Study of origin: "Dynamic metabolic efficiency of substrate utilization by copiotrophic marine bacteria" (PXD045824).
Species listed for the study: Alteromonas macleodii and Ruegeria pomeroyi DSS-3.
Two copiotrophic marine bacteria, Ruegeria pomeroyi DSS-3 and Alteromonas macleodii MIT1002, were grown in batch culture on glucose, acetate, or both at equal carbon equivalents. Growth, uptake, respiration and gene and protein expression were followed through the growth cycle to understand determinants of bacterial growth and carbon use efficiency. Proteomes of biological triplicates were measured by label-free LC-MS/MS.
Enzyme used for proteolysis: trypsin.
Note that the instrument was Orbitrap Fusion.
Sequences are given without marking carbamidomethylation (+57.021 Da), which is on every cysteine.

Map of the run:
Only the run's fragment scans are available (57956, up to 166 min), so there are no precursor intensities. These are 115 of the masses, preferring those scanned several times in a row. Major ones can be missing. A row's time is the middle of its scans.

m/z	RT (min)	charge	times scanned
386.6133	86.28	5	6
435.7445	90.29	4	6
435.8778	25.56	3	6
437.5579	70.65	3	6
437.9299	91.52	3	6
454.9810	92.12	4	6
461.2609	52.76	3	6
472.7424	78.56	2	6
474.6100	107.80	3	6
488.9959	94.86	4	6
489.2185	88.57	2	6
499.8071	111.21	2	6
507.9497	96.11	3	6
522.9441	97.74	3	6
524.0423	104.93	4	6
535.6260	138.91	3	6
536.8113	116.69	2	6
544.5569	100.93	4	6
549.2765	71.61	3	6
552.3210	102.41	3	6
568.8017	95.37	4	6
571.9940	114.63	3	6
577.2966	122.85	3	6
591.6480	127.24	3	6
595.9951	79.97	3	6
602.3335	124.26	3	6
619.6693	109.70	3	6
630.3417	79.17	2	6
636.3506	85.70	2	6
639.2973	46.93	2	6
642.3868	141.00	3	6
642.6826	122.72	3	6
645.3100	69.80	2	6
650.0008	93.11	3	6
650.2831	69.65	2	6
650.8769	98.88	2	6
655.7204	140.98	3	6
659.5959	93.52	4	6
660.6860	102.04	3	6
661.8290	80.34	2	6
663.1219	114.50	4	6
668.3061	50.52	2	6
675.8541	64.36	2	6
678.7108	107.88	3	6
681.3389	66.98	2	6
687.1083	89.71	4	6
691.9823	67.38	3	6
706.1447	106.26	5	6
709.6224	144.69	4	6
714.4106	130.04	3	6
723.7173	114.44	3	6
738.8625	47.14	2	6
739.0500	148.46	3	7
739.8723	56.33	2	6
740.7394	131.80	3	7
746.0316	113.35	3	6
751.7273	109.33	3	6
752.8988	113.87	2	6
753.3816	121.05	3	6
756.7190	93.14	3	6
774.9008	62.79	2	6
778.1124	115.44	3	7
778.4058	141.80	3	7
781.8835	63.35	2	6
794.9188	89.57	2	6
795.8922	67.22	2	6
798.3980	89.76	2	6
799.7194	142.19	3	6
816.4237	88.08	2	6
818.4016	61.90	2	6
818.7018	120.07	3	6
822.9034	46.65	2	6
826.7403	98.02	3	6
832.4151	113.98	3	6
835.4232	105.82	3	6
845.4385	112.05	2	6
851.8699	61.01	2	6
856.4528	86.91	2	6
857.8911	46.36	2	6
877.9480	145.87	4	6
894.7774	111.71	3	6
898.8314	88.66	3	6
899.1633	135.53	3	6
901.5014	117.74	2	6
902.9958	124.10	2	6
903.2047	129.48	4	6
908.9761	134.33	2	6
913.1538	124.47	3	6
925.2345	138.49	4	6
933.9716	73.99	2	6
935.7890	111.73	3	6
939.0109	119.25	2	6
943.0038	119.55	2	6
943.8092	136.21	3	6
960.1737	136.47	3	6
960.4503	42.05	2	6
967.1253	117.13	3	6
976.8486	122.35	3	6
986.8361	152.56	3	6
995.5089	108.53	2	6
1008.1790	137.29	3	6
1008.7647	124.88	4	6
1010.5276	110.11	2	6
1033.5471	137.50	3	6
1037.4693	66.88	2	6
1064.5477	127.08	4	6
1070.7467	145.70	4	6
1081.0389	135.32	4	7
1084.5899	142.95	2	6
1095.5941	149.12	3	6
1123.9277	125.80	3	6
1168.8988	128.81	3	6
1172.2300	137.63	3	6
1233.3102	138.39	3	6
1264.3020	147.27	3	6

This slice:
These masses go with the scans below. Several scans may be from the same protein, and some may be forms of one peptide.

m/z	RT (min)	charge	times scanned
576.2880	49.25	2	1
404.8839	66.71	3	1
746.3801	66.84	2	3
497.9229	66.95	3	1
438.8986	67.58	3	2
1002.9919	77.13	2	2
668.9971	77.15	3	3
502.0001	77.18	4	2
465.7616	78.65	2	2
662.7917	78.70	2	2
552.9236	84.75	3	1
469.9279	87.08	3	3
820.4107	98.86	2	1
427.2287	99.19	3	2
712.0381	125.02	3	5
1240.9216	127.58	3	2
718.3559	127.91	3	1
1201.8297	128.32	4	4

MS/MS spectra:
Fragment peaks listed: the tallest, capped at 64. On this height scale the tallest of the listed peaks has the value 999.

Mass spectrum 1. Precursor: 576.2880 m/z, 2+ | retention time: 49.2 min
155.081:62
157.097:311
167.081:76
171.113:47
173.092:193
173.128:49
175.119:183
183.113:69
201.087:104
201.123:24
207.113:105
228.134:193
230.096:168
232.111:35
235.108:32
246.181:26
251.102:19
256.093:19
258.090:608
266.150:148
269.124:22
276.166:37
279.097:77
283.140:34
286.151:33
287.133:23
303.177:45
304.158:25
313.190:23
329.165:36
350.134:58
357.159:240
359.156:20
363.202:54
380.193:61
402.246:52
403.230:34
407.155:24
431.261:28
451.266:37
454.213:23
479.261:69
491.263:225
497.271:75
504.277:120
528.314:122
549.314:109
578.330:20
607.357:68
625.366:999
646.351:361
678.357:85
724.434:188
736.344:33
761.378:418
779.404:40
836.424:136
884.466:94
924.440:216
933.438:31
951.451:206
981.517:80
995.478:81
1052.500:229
Top hit: VGAYDAATVER
Probability: 0.99
Source protein: phosphoglycolate phosphatase (gph-2, Q5LPQ2)
Marked peaks:
y7	761.378
y6	646.351
b2	157.097
y10	1052.500
y8	924.440
b3	228.134
y1	175.119
y4	504.277
y9	995.478
int AYD	350.134
y3	403.230
y2-H2O	286.151
y2	304.158
int GAYD	407.155
y2-NH3	287.133
y8-NH3++	454.213
int DAAT	359.156
Likely also present: AVPCVPPGQVK (2+, m/z 576.31): b2 171.113, y2 246.181, y4 431.261, y5 528.314, y6 625.366, y7 724.434, y8 884.466, y9 981.517

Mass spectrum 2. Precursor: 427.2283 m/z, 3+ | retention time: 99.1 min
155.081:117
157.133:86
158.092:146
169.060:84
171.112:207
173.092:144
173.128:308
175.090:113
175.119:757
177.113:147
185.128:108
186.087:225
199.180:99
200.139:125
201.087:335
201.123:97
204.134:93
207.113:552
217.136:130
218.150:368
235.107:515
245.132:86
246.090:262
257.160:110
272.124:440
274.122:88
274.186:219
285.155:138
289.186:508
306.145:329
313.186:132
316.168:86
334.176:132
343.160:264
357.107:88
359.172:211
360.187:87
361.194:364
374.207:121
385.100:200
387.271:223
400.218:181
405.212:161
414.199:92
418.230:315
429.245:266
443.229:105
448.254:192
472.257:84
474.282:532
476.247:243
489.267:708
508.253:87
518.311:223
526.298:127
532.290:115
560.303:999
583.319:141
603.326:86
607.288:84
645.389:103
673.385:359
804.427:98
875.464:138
Top hit: GLYAAMLAAEAAK
Probability: 0.99
Source protein: Branched-chain amino acid ABC transporter, periplasmic branched-chain amino acid binding protein, putative (SPO3291, Q5LNC1)
Marked peaks:
y6	560.303
y5	489.267
y3	289.186
int AAE	272.124
y2	218.150
y7	673.385
int YAA	306.145
y4	418.230
int AAEA	343.160
b5	476.247
b2	171.112
a5	448.254
y4-H2O	400.218
b4	405.212
y9	875.464
b3	334.176
y2-H2O	200.139
y8	804.427
y2-NH3	201.123
int AAM	274.122
b3-H2O	316.168
b6	607.288

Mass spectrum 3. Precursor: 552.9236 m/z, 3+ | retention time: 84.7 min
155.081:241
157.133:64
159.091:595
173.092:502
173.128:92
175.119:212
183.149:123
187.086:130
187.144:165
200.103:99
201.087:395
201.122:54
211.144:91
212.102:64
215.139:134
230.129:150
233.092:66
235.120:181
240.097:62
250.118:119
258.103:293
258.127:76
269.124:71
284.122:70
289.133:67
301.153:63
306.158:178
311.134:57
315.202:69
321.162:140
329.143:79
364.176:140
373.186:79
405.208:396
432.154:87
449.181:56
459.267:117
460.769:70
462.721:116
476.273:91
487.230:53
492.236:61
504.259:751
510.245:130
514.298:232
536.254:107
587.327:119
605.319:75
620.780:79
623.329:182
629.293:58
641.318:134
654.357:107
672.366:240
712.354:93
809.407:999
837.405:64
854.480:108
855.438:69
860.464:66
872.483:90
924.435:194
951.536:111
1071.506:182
Top hit: AEGAAWFDPAHPMTR
Probability: 0.99
Source protein: Ribosomal RNA large subunit methyltransferase J (rlmJ, Q5LWC1)
Marked peaks:
y7	809.407
y4	504.259
W immonium	159.091
a2	173.092
y7++	405.208
b2	201.087
y1	175.119
y8	924.435
y9	1071.506
int HP	235.120
int PAH	306.158
y5++	321.162
y5	641.318
y8++	462.721
y9++	536.254
int GAA	200.103
y6	712.354
y10-NH3++	620.780
b4	329.143
int DPA	284.122
b3-H2O	240.097
y10++	629.293
b4-H2O	311.134
int WFD	449.181
y4-NH3	487.230

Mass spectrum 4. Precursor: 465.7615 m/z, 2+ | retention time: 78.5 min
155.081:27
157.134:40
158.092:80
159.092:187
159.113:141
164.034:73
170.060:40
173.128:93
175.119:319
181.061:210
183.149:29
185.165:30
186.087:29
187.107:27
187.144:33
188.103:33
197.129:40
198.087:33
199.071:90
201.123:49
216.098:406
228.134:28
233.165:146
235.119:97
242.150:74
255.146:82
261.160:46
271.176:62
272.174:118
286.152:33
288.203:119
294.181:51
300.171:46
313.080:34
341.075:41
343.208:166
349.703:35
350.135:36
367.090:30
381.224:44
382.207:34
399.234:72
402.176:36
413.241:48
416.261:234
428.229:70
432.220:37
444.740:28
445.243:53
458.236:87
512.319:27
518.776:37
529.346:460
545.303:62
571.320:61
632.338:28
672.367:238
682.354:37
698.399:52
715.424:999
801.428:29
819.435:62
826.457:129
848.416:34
Top hit: SQWLQIR
Probability: 0.99
Source protein: Branched-chain amino acid ABC transporter, periplasmic branched-chain amino acid binding protein, putative (SPO3291, Q5LNC1)
Marked peaks:
y5	715.424
y4	529.346
b2	216.098
y1	175.119
y3	416.261
W immonium	159.092
y6-NH3	826.457
y2	288.203
int WL-CO	272.174
b2-NH3	199.071
y1-NH3	158.092
int LQ	242.150
y3-NH3	399.234
int QWL	428.229
y2-NH3	271.176
y5-NH3	698.399
int WL	300.171
b3	402.176
y5-NH3++	349.703
a2	188.103
b2-H2O	198.087
y4-NH3	512.319

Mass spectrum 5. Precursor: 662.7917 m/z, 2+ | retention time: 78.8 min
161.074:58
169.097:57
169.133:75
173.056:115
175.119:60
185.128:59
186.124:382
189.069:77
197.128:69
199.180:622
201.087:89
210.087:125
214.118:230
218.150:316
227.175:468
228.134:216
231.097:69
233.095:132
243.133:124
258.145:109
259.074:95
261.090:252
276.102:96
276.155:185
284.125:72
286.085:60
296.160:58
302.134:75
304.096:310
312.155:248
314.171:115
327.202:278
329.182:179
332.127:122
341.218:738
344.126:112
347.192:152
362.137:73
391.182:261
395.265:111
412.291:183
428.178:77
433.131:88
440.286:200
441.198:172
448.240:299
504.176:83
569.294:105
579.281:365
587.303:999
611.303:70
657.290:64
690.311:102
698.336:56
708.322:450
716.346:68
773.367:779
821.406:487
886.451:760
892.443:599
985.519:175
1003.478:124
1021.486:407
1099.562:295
Top hit: DGMEALEMTEAK
Probability: 0.99
Source protein: Branched-chain amino acid ABC transporter, periplasmic branched-chain amino acid binding protein, putative (SPO3291, Q5LNC1)
Marked peaks:
y8	892.443
y7	821.406
y6	708.322
y9	1021.486
y5	579.281
y2	218.150
b3	304.096
y4	448.240
y3-H2O	329.182
y3	347.192
y9-H2O	1003.478
int MEA	332.127
b2	173.056
int EAL	314.171
int EMT-H2O	344.126
y6-H2O	690.311
a3	276.102
b5	504.176
int TEA	302.134
int EMT	362.137
int TEA-H2O	284.125
b3-H2O	286.085
int EAL-H2O	296.160
Likely also present: ILNVIGEPVDEK (2+, m/z 663.37): b2 227.175, y2 276.155, b3 341.218, y3 391.182, b4 440.286, y5 587.303, y6 716.346, y7 773.367, y8 886.451, y9 985.519, y10 1099.562

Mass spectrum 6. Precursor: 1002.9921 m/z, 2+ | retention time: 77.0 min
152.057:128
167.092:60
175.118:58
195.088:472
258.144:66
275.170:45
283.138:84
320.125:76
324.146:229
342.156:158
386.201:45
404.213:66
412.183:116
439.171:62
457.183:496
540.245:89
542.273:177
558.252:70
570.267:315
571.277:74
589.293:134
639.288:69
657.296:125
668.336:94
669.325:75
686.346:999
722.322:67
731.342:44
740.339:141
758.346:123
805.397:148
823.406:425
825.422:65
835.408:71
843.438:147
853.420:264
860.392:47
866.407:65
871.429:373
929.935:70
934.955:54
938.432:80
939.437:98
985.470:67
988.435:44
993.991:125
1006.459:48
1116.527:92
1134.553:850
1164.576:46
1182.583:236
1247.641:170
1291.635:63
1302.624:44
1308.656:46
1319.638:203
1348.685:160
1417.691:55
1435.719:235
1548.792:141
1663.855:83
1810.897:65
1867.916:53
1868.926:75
Top hit: HGFDLSTLPVDHPGQEQK
Probability: 0.99
Source protein: Branched-chain amino acid ABC transporter, periplasmic branched-chain amino acid binding protein, putative (SPO3291, Q5LNC1)
Marked peaks:
y6	686.346
y10	1134.553
b4	457.183
b2	195.088
y7	823.406
b8	871.429
b5	570.267
b8-H2O	853.420
b11	1182.583
y13	1435.719
b3-H2O	324.146
b12	1319.638
a5	542.273
y11	1247.641
y12	1348.685
b3	342.156
y7-H2O	805.397
a8	843.438
b7-H2O	740.339
y14	1548.792
y5	589.293
b6	657.296
precursor-H2O++	993.991
b7	758.346
int PGQE	412.183
y6-H2O	668.336
int PGQ	283.138
y8	938.432
int GFD	320.125
y6-NH3	669.325
y17 M+1	1868.926
b17++	929.935
b6-H2O	639.288
y3	404.213
y2-NH3	258.144
y16	1810.897
a12	1291.635
b4-H2O	439.171
a2	167.092
y17	1867.916
b11-H2O	1164.576
y3-H2O	386.201
y2	275.170

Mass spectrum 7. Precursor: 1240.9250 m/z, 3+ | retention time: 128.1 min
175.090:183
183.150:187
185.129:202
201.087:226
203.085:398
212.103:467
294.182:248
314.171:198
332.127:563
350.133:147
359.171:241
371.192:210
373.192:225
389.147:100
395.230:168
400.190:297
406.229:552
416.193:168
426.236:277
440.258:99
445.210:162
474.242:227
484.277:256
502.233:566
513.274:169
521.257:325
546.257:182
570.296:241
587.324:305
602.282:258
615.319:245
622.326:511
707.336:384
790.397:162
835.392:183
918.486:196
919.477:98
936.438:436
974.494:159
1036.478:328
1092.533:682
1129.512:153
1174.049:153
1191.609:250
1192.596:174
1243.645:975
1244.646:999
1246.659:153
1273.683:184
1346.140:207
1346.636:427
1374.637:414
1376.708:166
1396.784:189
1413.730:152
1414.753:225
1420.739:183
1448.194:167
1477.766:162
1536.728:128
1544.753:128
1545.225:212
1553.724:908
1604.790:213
Top hit: MAELGLPNFGPTFSVSCGNHGGDALVGVTQWDATSK
Probability: 0.90
Source protein: Branched-chain amino acid ABC transporter, periplasmic branched-chain amino acid binding protein, putative (SPO3291, Q5LNC1)
Marked peaks:
y30++	1553.724
y10	1092.533
b5	502.233
b3	332.127
y4	406.229
y8	936.438
y26++ M+1	1346.636
y27++	1374.637
b2	203.085
y6	707.336
y5	521.257
a6	587.324
y11	1191.609
b6	615.319
int PNF	359.171
y16	1604.790
y30-NH3++	1545.225
int AELG	371.192
y26++	1346.140
int AEL	314.171
y7	835.392
a2	175.090
int TQW	416.193
b4	445.210
b15-NH3	1544.753
Likely also present: YGEPVGPSTCTLTESGATDPLTAGLPPVFEAYVGHK (3+, m/z 1240.27): b3 350.133, y4 440.258, b5 546.257, y11 1243.645

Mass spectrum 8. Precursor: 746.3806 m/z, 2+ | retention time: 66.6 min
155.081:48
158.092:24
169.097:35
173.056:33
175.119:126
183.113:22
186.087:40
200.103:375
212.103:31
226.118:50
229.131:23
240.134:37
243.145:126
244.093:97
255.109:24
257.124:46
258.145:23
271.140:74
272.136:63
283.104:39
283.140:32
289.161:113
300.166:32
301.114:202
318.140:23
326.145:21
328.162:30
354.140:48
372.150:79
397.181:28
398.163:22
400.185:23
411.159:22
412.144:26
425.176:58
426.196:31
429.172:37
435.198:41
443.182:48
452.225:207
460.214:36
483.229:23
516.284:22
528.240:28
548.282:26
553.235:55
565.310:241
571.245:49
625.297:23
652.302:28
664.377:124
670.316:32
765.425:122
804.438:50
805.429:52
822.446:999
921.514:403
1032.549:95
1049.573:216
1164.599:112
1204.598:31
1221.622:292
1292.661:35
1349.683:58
Top hit: AAGAGDQVGTVLYNR
Probability: 0.99
Source protein: Branched-chain amino acid ABC transporter, periplasmic branched-chain amino acid binding protein, putative (SPO3291, Q5LNC1)
Marked peaks:
y7	822.446
y8	921.514
b3	200.103
y11	1221.622
y4	565.310
y9	1049.573
y3	452.225
int GDQ	301.114
y1	175.119
a4	243.145
y5	664.377
y6	765.425
y2	289.161
y10	1164.599
int DQ	244.093
y9-NH3	1032.549
int AGDQ	372.150
b4	271.140
y2-NH3	272.136
b6-H2O	425.176
y13	1349.683
b7-H2O	553.235
y7-H2O	804.438
b7	571.245
int AGAG	257.124
y3-NH3	435.198
int GAG	186.087
int VGT-H2O	240.134
y12	1292.661
int GD	173.056
b8	670.316
a5	300.166
y11-NH3	1204.598
b5	328.162
b8-H2O	652.302
y4-NH3	548.282
y1-NH3	158.092
int GDQV	400.185
int VGT	258.145
y9-H2O++	516.284

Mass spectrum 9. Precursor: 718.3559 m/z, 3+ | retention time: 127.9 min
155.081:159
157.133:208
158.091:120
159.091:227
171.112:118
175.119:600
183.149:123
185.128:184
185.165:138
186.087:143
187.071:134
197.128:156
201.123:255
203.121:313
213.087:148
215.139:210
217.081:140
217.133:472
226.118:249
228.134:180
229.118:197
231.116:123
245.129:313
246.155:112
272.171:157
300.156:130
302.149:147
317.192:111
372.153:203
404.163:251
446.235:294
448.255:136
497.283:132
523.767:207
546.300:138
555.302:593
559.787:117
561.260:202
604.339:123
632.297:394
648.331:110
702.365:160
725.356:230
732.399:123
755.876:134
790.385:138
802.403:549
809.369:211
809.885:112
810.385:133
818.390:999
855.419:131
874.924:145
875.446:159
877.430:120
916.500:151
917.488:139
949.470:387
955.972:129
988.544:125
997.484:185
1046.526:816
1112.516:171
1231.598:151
Top hit: MVGSGMFVINAPFGLADEAAR
Probability: 0.99
Source protein: Ribosomal RNA large subunit methyltransferase J (rlmJ, Q5LWC1)
Marked peaks:
y10	1046.526
y1	175.119
y8	802.403
y6	632.297
y9	949.470
a2	203.121
y4	446.235
b8	809.369
y10++	523.767
y5	561.260
y12	1231.598
int PFG	302.149
int LAD	300.156
b2	231.116
y1-NH3	158.091
y2	246.155
y3	317.192

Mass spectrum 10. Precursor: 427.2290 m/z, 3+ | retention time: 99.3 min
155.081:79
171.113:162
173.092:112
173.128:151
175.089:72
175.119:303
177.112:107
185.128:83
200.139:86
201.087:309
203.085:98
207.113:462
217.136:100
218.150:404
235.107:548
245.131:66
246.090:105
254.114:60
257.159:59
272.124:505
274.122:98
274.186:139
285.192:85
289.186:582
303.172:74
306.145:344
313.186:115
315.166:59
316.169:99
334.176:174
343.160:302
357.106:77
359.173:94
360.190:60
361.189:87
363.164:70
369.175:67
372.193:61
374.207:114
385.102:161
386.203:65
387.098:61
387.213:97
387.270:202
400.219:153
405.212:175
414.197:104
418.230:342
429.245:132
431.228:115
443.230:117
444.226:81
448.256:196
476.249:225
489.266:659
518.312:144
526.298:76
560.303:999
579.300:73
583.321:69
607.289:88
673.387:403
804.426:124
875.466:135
The same precursor as scan 2 and at about the same time. The peaks in common include scan 2's y2, y3, y4, y5, y6, y7, y8 and y9.
Top hit: GLYAAMLAAEAAK
Probability: 0.99
Source protein: Branched-chain amino acid ABC transporter, periplasmic branched-chain amino acid binding protein, putative (SPO3291, Q5LNC1)
Marked peaks:
y6	560.303
y5	489.266
y3	289.186
int YA	235.107
int AAE	272.124
int YA-CO	207.113
y2	218.150
y7	673.387
int YAA	306.145
y4	418.230
int AE	201.087
int AAEA	343.160
b5	476.249
a5	448.256
b4	405.212
b3	334.176
b2	171.113
y4-H2O	400.219
y9	875.466
y8	804.426
int AE-CO	173.092
int ML-CO	217.136
y10+++	316.169
int AAM	274.122
int AM	203.085
b6	607.289
y2-H2O	200.139
int LA	185.128
int AM-CO	175.089
int ML	245.131
int AAE-H2O	254.114

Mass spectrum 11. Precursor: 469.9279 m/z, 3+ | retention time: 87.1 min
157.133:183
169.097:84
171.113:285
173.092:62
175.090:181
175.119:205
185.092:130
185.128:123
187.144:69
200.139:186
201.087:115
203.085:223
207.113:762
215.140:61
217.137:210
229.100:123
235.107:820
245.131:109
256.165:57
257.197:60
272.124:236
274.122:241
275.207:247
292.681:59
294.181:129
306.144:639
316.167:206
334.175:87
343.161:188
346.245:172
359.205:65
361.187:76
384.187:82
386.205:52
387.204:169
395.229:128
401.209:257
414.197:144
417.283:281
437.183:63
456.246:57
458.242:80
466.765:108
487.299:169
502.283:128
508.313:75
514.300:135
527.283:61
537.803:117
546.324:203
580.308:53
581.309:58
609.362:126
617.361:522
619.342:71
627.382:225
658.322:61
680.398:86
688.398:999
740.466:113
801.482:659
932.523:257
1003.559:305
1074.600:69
Compared with scan 10, the neutral mass is about 128.10 Da heavier. The peaks in common include that scan's b2 and b3. Moved by the same mass: scan 10's y2 to 346.245 (y3 here), y3 to 417.283 (y4 here), y4 to 546.324 (y5 here), y5 to 617.361 (y6 here), y6 to 688.398 (y7 here).
Top hit: GLYAAMLAAEAAKK
Probability: 0.99
Source protein: Branched-chain amino acid ABC transporter, periplasmic branched-chain amino acid binding protein, putative (SPO3291, Q5LNC1)
Marked peaks:
y7	688.398
int YA	235.107
int YA-CO	207.113
y8	801.482
int YAA	306.144
y6	617.361
y10	1003.559
b2	171.113
y4	417.283
y9	932.523
y2	275.207
int AAM	274.122
int AAE	272.124
int AM	203.085
int ML-CO	217.137
b3-H2O	316.167
y5	546.324
int AAEA	343.161
int AK	200.139
int LA-CO	157.133
int AM-CO	175.090
y3	346.245
b4-H2O	387.204
y10++	502.283
int LA	185.128
y11++	537.803
int AE	201.087
int ML	245.131
y9++	466.765
b3	334.175
b5-H2O	458.242
y11	1074.600
int YAAM	437.183
int AE-CO	173.092
y2-H2O	257.197
int LAA	256.165

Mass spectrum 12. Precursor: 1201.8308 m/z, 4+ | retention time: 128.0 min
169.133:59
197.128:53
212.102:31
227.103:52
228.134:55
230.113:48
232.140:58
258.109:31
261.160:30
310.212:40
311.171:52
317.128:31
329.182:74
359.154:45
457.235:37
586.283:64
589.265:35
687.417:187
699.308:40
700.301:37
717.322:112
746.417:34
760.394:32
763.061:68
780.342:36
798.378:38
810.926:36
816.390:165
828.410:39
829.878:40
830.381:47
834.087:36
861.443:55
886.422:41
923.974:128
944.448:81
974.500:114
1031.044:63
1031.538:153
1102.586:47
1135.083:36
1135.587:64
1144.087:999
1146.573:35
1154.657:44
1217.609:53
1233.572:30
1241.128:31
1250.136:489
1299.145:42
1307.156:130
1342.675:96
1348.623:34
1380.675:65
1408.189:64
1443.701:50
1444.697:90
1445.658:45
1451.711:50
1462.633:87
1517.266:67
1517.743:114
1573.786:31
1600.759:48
Top hit: not identified

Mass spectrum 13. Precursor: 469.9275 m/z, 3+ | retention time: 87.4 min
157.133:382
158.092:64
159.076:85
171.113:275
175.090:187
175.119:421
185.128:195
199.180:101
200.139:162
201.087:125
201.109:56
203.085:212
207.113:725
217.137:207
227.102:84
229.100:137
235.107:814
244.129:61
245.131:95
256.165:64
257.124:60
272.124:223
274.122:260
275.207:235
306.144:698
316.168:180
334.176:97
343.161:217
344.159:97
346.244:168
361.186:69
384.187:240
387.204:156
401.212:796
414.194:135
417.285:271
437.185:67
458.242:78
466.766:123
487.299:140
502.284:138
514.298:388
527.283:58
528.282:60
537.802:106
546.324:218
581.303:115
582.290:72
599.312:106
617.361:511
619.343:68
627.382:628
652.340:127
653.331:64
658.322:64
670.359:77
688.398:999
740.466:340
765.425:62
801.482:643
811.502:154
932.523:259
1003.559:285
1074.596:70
Same precursor as scan 11 and at about the same time. Recurring here: scan 11's y7, y8, y9, y9++, y10, y10++, y11 and y11++.
Top hit: GLYAAMLAAEAAKK
Probability: 0.99
Source protein: Branched-chain amino acid ABC transporter, periplasmic branched-chain amino acid binding protein, putative (SPO3291, Q5LNC1)
Marked peaks:
y7	688.398
int YAA	306.144
y8	801.482
y6	617.361
y10	1003.559
b2	171.113
y4	417.285
int AAM	274.122
y9	932.523
y2	275.207
int AAE	272.124
y5	546.324
int AAEA	343.161
b3-H2O	316.168
y3	346.244
b4-H2O	387.204
y10++	502.284
y9++	466.766
y11++	537.802
b3	334.176
b5-H2O	458.242
y11	1074.596
int YAAM	437.185
int LAA	256.165

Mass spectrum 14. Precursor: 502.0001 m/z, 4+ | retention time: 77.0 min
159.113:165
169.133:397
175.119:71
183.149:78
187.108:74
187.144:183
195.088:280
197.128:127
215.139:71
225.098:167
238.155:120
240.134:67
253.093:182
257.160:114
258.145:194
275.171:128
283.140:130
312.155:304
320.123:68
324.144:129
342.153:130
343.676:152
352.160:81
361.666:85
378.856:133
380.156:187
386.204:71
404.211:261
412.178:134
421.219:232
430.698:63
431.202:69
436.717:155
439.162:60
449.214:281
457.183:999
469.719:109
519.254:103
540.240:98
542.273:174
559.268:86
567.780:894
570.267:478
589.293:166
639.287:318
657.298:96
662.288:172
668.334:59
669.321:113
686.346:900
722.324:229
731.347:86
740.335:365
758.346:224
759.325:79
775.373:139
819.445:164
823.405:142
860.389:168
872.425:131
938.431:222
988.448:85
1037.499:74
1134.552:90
The same neutral mass as scan 6, in a different charge state and at about the same time. Recurring here: that scan's b7, y2, y3, y5, y6, y7, y8 and y10.
Top hit: HGFDLSTLPVDHPGQEQK
Probability: 0.99
Source protein: Branched-chain amino acid ABC transporter, periplasmic branched-chain amino acid binding protein, putative (SPO3291, Q5LNC1)
Marked peaks:
b4	457.183
y6	686.346
y10++	567.780
b5	570.267
int PV-CO	169.133
b7-H2O	740.335
b6-H2O	639.287
int PVD	312.155
int PVDH	449.214
b2	195.088
y3	404.211
b7	758.346
y8	938.431
y2-NH3	258.145
int TL-CO	187.144
int DH	253.093
a5	542.273
int DH-CO	225.098
y5	589.293
y6++	343.676
y7	823.405
y10+++	378.856
int PGQ	283.140
b3	342.153
b3-H2O	324.144
y2	275.171
int PV	197.128
y2-H2O	257.160
y6-NH3	669.321
y8++	469.719
y9++	519.254
int PGQEQ	540.240
b6	657.298
y10	1134.552
y10-NH3++	559.268
int VDH	352.160
y9	1037.499
y3-H2O	386.204
int TL	215.139
int GFD	320.123
y6-H2O	668.334

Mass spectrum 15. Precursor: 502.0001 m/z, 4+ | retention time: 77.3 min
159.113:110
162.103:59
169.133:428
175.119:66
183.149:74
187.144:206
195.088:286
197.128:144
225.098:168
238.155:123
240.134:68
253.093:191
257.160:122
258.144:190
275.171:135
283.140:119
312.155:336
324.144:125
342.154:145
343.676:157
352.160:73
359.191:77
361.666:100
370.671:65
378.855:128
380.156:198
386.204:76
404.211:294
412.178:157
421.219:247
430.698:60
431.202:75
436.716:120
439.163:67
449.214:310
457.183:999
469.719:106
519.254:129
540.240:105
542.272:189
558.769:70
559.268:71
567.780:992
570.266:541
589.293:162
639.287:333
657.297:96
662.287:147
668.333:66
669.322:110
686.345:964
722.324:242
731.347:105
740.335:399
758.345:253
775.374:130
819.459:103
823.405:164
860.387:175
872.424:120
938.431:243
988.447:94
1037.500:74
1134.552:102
Same precursor as scan 14 and at about the same time. The peaks in common include scan 14's y7, y8, y8++, y9, y9++, y10, y10++ and y10+++.
Top hit: HGFDLSTLPVDHPGQEQK
Probability: 0.99
Source protein: Branched-chain amino acid ABC transporter, periplasmic branched-chain amino acid binding protein, putative (SPO3291, Q5LNC1)
Marked peaks:
b4	457.183
y10++	567.780
y6	686.345
b5	570.266
int PV-CO	169.133
b7-H2O	740.335
int PVD	312.155
b6-H2O	639.287
int PVDH	449.214
y3	404.211
b2	195.088
b7	758.345
y8	938.431
int DH	253.093
y2-NH3	258.144
a5	542.272
int DH-CO	225.098
y7	823.405
y5	589.293
y6++	343.676
b3	342.154
int PV	197.128
y2	275.171
y9++	519.254
y10+++	378.855
b3-H2O	324.144
y2-H2O	257.160
int PGQ	283.140
y6-NH3	669.322
y8++	469.719
int PGQEQ	540.240
y10	1134.552
b6	657.297
y3-H2O	386.204
y9	1037.500
int VDH	352.160
y10-NH3++	559.268
y10-H2O++	558.769
y6-H2O	668.333
b7-H2O++	370.671

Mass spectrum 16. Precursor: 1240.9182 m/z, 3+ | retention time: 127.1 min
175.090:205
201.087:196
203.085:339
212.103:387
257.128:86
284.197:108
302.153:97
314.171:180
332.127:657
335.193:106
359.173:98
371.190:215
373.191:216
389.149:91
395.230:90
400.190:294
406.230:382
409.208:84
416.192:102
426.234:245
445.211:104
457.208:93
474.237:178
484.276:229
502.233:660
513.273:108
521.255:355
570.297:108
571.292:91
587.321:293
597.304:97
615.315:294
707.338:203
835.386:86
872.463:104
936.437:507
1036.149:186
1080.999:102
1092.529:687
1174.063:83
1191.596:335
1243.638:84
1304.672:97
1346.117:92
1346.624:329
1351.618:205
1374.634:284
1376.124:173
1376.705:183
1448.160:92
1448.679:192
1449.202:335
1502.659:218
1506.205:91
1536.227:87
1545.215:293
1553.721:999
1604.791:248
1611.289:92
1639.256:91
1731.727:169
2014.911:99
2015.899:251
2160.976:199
Same precursor as scan 7. Shared peaks include scan 7's y7, y8, y10, y11, y16, y26++, y27++ and y30++.
Top hit: MAELGLPNFGPTFSVSCGNHGGDALVGVTQWDATSK
Probability: 0.99
Source protein: Branched-chain amino acid ABC transporter, periplasmic branched-chain amino acid binding protein, putative (SPO3291, Q5LNC1)
Marked peaks:
y30++	1553.721
y10	1092.529
b5	502.233
b3	332.127
y8	936.437
int PN	212.103
y4	406.230
y5	521.255
b2	203.085
y11	1191.596
b6	615.315
a6	587.321
y30-NH3++	1545.215
y27++	1374.634
y16	1604.791
int AELG	371.190
a2	175.090
y6	707.338
int AE	201.087
int AEL	314.171
a5	474.237
int LGL	284.197
y3	335.193
b4	445.211
int TQW	416.192
int PNF	359.173
y12	1304.672
b6-H2O	597.304
y26++	1346.117
y28++	1448.160
y7	835.386

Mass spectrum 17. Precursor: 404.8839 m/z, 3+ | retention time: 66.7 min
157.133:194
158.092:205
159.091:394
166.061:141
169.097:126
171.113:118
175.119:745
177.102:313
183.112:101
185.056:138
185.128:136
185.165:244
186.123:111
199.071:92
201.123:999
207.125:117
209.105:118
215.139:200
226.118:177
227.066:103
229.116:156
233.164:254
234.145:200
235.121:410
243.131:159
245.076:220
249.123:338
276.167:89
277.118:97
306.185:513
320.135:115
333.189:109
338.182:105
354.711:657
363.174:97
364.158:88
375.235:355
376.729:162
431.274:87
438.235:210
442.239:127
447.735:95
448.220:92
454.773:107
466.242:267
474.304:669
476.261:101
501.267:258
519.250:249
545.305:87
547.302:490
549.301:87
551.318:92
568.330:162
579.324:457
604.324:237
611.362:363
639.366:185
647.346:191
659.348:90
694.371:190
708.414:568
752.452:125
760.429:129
Top hit: FEDLPHVVTR
Probability: 0.99
Source protein: phosphoglycolate phosphatase (gph-2, Q5LPQ2)
Marked peaks:
y1	175.119
y4	474.304
y6++	354.711
y6	708.414
y5++	306.185
y5	611.362
y3	375.235
a2	249.123
y1-NH3	158.092
b2	277.118
y2	276.167
Likely also present: VLEILKADSAR (3+, m/z 405.57): y3 333.189, y5 519.250, y6 647.346, y7 760.429

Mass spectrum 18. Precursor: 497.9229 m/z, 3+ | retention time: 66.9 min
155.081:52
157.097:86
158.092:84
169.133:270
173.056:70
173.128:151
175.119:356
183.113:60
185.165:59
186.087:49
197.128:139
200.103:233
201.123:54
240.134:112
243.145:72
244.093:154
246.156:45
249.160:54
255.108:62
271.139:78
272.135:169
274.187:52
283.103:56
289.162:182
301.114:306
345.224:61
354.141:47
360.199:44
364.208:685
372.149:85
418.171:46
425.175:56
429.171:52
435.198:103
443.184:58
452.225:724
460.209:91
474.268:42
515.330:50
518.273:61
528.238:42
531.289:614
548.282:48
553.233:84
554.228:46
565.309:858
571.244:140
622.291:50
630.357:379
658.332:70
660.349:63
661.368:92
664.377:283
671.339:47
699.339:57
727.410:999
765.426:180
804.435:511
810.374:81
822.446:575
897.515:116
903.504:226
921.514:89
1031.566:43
Same neutral mass as scan 8, at another charge and at about the same time. The peaks in common include that scan's y1, y2, y3, y4, y5, y6, y7 and y8.
Top hit: AAGAGDQVGTVLYNR
Probability: 0.99
Source protein: Branched-chain amino acid ABC transporter, periplasmic branched-chain amino acid binding protein, putative (SPO3291, Q5LNC1)
Marked peaks:
y4	565.309
y3	452.225
y7	822.446
y7-H2O	804.435
y1	175.119
int GDQ	301.114
y5	664.377
b3	200.103
y8-H2O	903.504
y2	289.162
y6	765.426
y2-NH3	272.135
int DQ	244.093
int TV-CO	173.128
b7	571.244
y3-NH3	435.198
y8	921.514
int AGDQ	372.149
b7-H2O	553.233
y1-NH3	158.092
b10-H2O	810.374
b4	271.139
a4	243.145
int GD	173.056
int TV-H2O	183.113
b6	443.184
b6-H2O	425.175
int TV	201.123
int GAG	186.087
y4-NH3	548.282
y9-H2O	1031.566
Likely also present: VGLPVGEVAR (2+, m/z 498.80): b2 157.097, y2 246.156, y3 345.224, y4 474.268, y5 531.289, y6 630.357, y7 727.410, y9 897.515

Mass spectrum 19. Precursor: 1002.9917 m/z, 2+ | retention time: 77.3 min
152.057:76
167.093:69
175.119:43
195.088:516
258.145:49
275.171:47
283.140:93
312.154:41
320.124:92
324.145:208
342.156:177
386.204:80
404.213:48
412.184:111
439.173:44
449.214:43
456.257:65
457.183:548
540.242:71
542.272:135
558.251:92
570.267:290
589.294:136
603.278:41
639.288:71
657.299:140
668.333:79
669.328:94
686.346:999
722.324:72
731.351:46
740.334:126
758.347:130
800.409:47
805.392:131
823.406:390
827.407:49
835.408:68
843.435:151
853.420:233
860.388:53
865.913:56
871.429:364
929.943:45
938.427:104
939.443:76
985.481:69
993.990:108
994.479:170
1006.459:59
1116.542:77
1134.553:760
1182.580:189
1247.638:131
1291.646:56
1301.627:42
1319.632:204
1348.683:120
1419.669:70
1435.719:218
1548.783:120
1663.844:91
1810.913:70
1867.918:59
The same precursor as scan 6 and at about the same time. The peaks in common include scan 6's y6, y7, y8, y10, y11, y12, y13 and y17.
Top hit: HGFDLSTLPVDHPGQEQK
Probability: 0.99
Source protein: Branched-chain amino acid ABC transporter, periplasmic branched-chain amino acid binding protein, putative (SPO3291, Q5LNC1)
Marked peaks:
y6	686.346
y10	1134.553
b4	457.183
b2	195.088
y7	823.406
b8	871.429
b5	570.267
b8-H2O	853.420
y13	1435.719
b3-H2O	324.145
b12	1319.632
b11	1182.580
b3	342.156
precursor-NH3++	994.479
a8	843.435
b6	657.299
y5	589.294
a5	542.272
y11	1247.638
y7-H2O	805.392
b7	758.347
b7-H2O	740.334
y12	1348.683
int PGQE	412.184
precursor-H2O++	993.990
y8	938.427
int PGQ	283.140
int GFD	320.124
y3-H2O	386.204
y6-H2O	668.333
y10-H2O	1116.542
int PGQEQ	540.242
b6-H2O	639.288
a2	167.093
y17	1867.918
a12	1291.646
b16++	865.913
y2-NH3	258.145
y3	404.213
y2	275.171
b17++	929.943
b4-H2O	439.173
int PVDH	449.214
b12-H2O	1301.627
int PVD	312.154

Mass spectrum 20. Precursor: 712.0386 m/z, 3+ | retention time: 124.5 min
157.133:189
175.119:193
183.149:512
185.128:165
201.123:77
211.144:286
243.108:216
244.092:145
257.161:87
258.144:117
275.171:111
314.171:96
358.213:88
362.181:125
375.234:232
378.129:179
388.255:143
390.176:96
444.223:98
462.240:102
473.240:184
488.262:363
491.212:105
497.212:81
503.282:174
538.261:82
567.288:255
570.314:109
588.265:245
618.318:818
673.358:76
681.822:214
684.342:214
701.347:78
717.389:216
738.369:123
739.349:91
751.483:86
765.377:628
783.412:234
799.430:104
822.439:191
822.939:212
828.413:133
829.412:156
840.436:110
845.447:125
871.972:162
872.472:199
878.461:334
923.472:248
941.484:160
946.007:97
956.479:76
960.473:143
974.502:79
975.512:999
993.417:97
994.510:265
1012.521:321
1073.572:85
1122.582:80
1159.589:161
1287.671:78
Top hit: ALTFHNVGTAFPLFDDLQK
Probability: 0.99
Source protein: Branched-chain amino acid ABC transporter, periplasmic branched-chain amino acid binding protein, putative (SPO3291, Q5LNC1)
Marked peaks:
y8	975.512
y6	765.377
int PL-CO	183.149
y8++	488.262
y7	878.461
b10	1012.521
int PL	211.144
b9-H2O	923.472
int PLFDD	588.265
b7	783.412
b6	684.342
a2	157.133
int PLFD	473.240
int FDD	378.129
y4	503.282
b2	185.128
b11	1159.589
b9	941.484
y3	388.255
y2-NH3	258.144
y2	275.171
b8	840.436
int LFDD	491.212
b9-H2O++	462.240
int FPL	358.213
y2-H2O	257.161
y9	1122.582
int PLFDDL	701.347

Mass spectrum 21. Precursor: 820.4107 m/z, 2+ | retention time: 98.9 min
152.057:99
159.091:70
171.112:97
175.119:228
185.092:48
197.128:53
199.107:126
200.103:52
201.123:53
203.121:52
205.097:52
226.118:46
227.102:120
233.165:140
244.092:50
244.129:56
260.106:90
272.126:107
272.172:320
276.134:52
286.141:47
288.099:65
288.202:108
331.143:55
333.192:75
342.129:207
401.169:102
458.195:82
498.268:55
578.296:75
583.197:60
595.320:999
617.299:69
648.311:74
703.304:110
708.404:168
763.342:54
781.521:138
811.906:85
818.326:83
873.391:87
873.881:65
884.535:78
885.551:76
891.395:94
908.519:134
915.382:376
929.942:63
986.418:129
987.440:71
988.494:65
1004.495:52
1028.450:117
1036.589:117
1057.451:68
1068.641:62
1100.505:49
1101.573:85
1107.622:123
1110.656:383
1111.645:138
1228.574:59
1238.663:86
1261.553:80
Top hit: DGVEMAQSLLPPEPR via the M+1 peak
Probability: 0.99
Source protein: Ribosomal RNA large subunit methyltransferase J (rlmJ, Q5LWC1)
Marked peaks:
y5	595.320
y2	272.172
y1	175.119
y6	708.404
y8	908.519
y10	1107.622
y9	1036.589
b3	272.126
b4	401.169
y11	1238.663
b8	818.326
y5-NH3	578.296
a3	244.129
int MAQ	331.143
y4	498.268
int GVE	286.141

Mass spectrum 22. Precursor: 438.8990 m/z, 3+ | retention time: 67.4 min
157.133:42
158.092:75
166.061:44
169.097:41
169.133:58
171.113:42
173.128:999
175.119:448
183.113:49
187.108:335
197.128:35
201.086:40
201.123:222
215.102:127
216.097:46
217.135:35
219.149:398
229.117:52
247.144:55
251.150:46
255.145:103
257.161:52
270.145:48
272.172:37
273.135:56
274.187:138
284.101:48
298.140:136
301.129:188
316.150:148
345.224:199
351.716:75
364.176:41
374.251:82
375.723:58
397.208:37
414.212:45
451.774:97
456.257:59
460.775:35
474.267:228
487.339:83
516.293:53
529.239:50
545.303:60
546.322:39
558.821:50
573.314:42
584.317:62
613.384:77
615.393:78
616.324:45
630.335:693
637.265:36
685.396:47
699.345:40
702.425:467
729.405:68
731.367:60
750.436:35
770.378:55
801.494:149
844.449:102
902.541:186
Top hit: GLYHLDAAEAVR
Probability: 0.99
Source protein: Ribosomal RNA large subunit methyltransferase J (rlmJ, Q5LWC1)
Marked peaks:
y1	175.119
y4	474.267
y3	345.224
y2	274.187
y8	844.449
y1-NH3	158.092
b5	584.317
y7	731.367
y5	545.303
y4-H2O	456.257
b7	770.378
y2-NH3	257.161
int YHLD	529.239
y8-NH3++	414.212
b2	171.113
b6	699.345

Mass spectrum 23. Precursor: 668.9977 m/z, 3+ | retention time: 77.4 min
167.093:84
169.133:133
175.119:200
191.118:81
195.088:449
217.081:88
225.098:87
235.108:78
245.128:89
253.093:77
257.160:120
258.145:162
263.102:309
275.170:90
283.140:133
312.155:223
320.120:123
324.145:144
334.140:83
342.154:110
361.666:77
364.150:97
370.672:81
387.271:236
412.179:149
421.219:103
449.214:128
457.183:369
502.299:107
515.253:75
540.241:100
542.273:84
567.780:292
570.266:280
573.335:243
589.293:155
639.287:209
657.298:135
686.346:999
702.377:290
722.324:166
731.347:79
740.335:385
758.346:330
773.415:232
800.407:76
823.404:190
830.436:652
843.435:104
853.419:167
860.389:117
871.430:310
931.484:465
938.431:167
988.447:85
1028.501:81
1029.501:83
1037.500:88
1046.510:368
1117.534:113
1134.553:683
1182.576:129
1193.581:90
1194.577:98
Same neutral mass as scan 14, at another charge and at about the same time. Recurring here: that scan's y2, y5, y6, y7, y8, y9, y10 and y10++.
Top hit: HGFDLSTLPVDHPGQEQK
Probability: 0.99
Source protein: Branched-chain amino acid ABC transporter, periplasmic branched-chain amino acid binding protein, putative (SPO3291, Q5LNC1)
Marked peaks:
y6	686.346
y10	1134.553
b2	195.088
b7-H2O	740.335
b4	457.183
b7	758.346
b8	871.430
int FD	263.102
y10++	567.780
b5	570.266
int PVD	312.155
b6-H2O	639.287
y7	823.404
b8-H2O	853.419
y8	938.431
y2-NH3	258.145
y5	589.293
b3-H2O	324.145
b6	657.298
int PGQ	283.140
b11	1182.576
int PVDH	449.214
y2-H2O	257.160
y10-NH3	1117.534
b3	342.154
a8	843.435
int PGQEQ	540.241
y2	275.170
y9	1037.500
int DH-CO	225.098
a2	167.093
a5	542.273
b7-H2O++	370.672
int FD-CO	235.108
int DH	253.093

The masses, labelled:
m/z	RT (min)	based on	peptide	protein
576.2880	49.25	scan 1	VGAYDAATVER	gph-2
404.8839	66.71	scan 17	FEDLPHVVTR	gph-2
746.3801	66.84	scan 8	AAGAGDQVGTVLYNR	Branched-chain amino acid ABC transporter, periplasmic branched-chain amino acid binding protein, putative (Q5LNC1)
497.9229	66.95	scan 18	AAGAGDQVGTVLYNR	Branched-chain amino acid ABC transporter, periplasmic branched-chain amino acid binding protein, putative (Q5LNC1)
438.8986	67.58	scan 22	GLYHLDAAEAVR	rlmJ
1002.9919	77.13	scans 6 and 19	HGFDLSTLPVDHPGQEQK	Branched-chain amino acid ABC transporter, periplasmic branched-chain amino acid binding protein, putative (Q5LNC1)
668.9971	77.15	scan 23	HGFDLSTLPVDHPGQEQK	Branched-chain amino acid ABC transporter, periplasmic branched-chain amino acid binding protein, putative (Q5LNC1)
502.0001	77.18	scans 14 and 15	HGFDLSTLPVDHPGQEQK	Branched-chain amino acid ABC transporter, periplasmic branched-chain amino acid binding protein, putative (Q5LNC1)
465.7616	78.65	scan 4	SQWLQIR	Branched-chain amino acid ABC transporter, periplasmic branched-chain amino acid binding protein, putative (Q5LNC1)
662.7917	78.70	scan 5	DGMEALEMTEAK	Branched-chain amino acid ABC transporter, periplasmic branched-chain amino acid binding protein, putative (Q5LNC1)
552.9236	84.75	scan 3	AEGAAWFDPAHPMTR	rlmJ
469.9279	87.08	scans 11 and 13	GLYAAMLAAEAAKK	Branched-chain amino acid ABC transporter, periplasmic branched-chain amino acid binding protein, putative (Q5LNC1)
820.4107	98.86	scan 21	DGVEMAQSLLPPEPR via the M+1 peak	rlmJ
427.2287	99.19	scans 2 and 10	GLYAAMLAAEAAK	Branched-chain amino acid ABC transporter, periplasmic branched-chain amino acid binding protein, putative (Q5LNC1)
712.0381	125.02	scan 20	ALTFHNVGTAFPLFDDLQK	Branched-chain amino acid ABC transporter, periplasmic branched-chain amino acid binding protein, putative (Q5LNC1)
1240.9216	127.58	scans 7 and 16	MAELGLPNFGPTFSVSCGNHGGDALVGVTQWDATSK	Branched-chain amino acid ABC transporter, periplasmic branched-chain amino acid binding protein, putative (Q5LNC1)
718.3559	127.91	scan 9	MVGSGMFVINAPFGLADEAAR	rlmJ
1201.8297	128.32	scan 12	not assigned	-

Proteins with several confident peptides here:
- Scans 1 and 17: 2 peptides of phosphoglycolate phosphatase (gph-2, Q5LPQ2). These scans cover residues 60-70 and 208-217 of its 220 residues.
- Scans 2, 4, 5, 6, 7, 8, 10, 11, 13, 14, 15, 16, 18, 19, 20 and 23: 8 peptides of Branched-chain amino acid ABC transporter, periplasmic branched-chain amino acid binding protein, putative (SPO3291, Q5LNC1). These scans cover residues 190-214, 271-289, 297-325 and 342-389 of its 427 residues.
- Scans 3, 9, 21 and 22: 4 peptides of Ribosomal RNA large subunit methyltransferase J (rlmJ, Q5LWC1). These scans cover residues 46-57, 68-82, 141-155 and 233-253 of its 261 residues.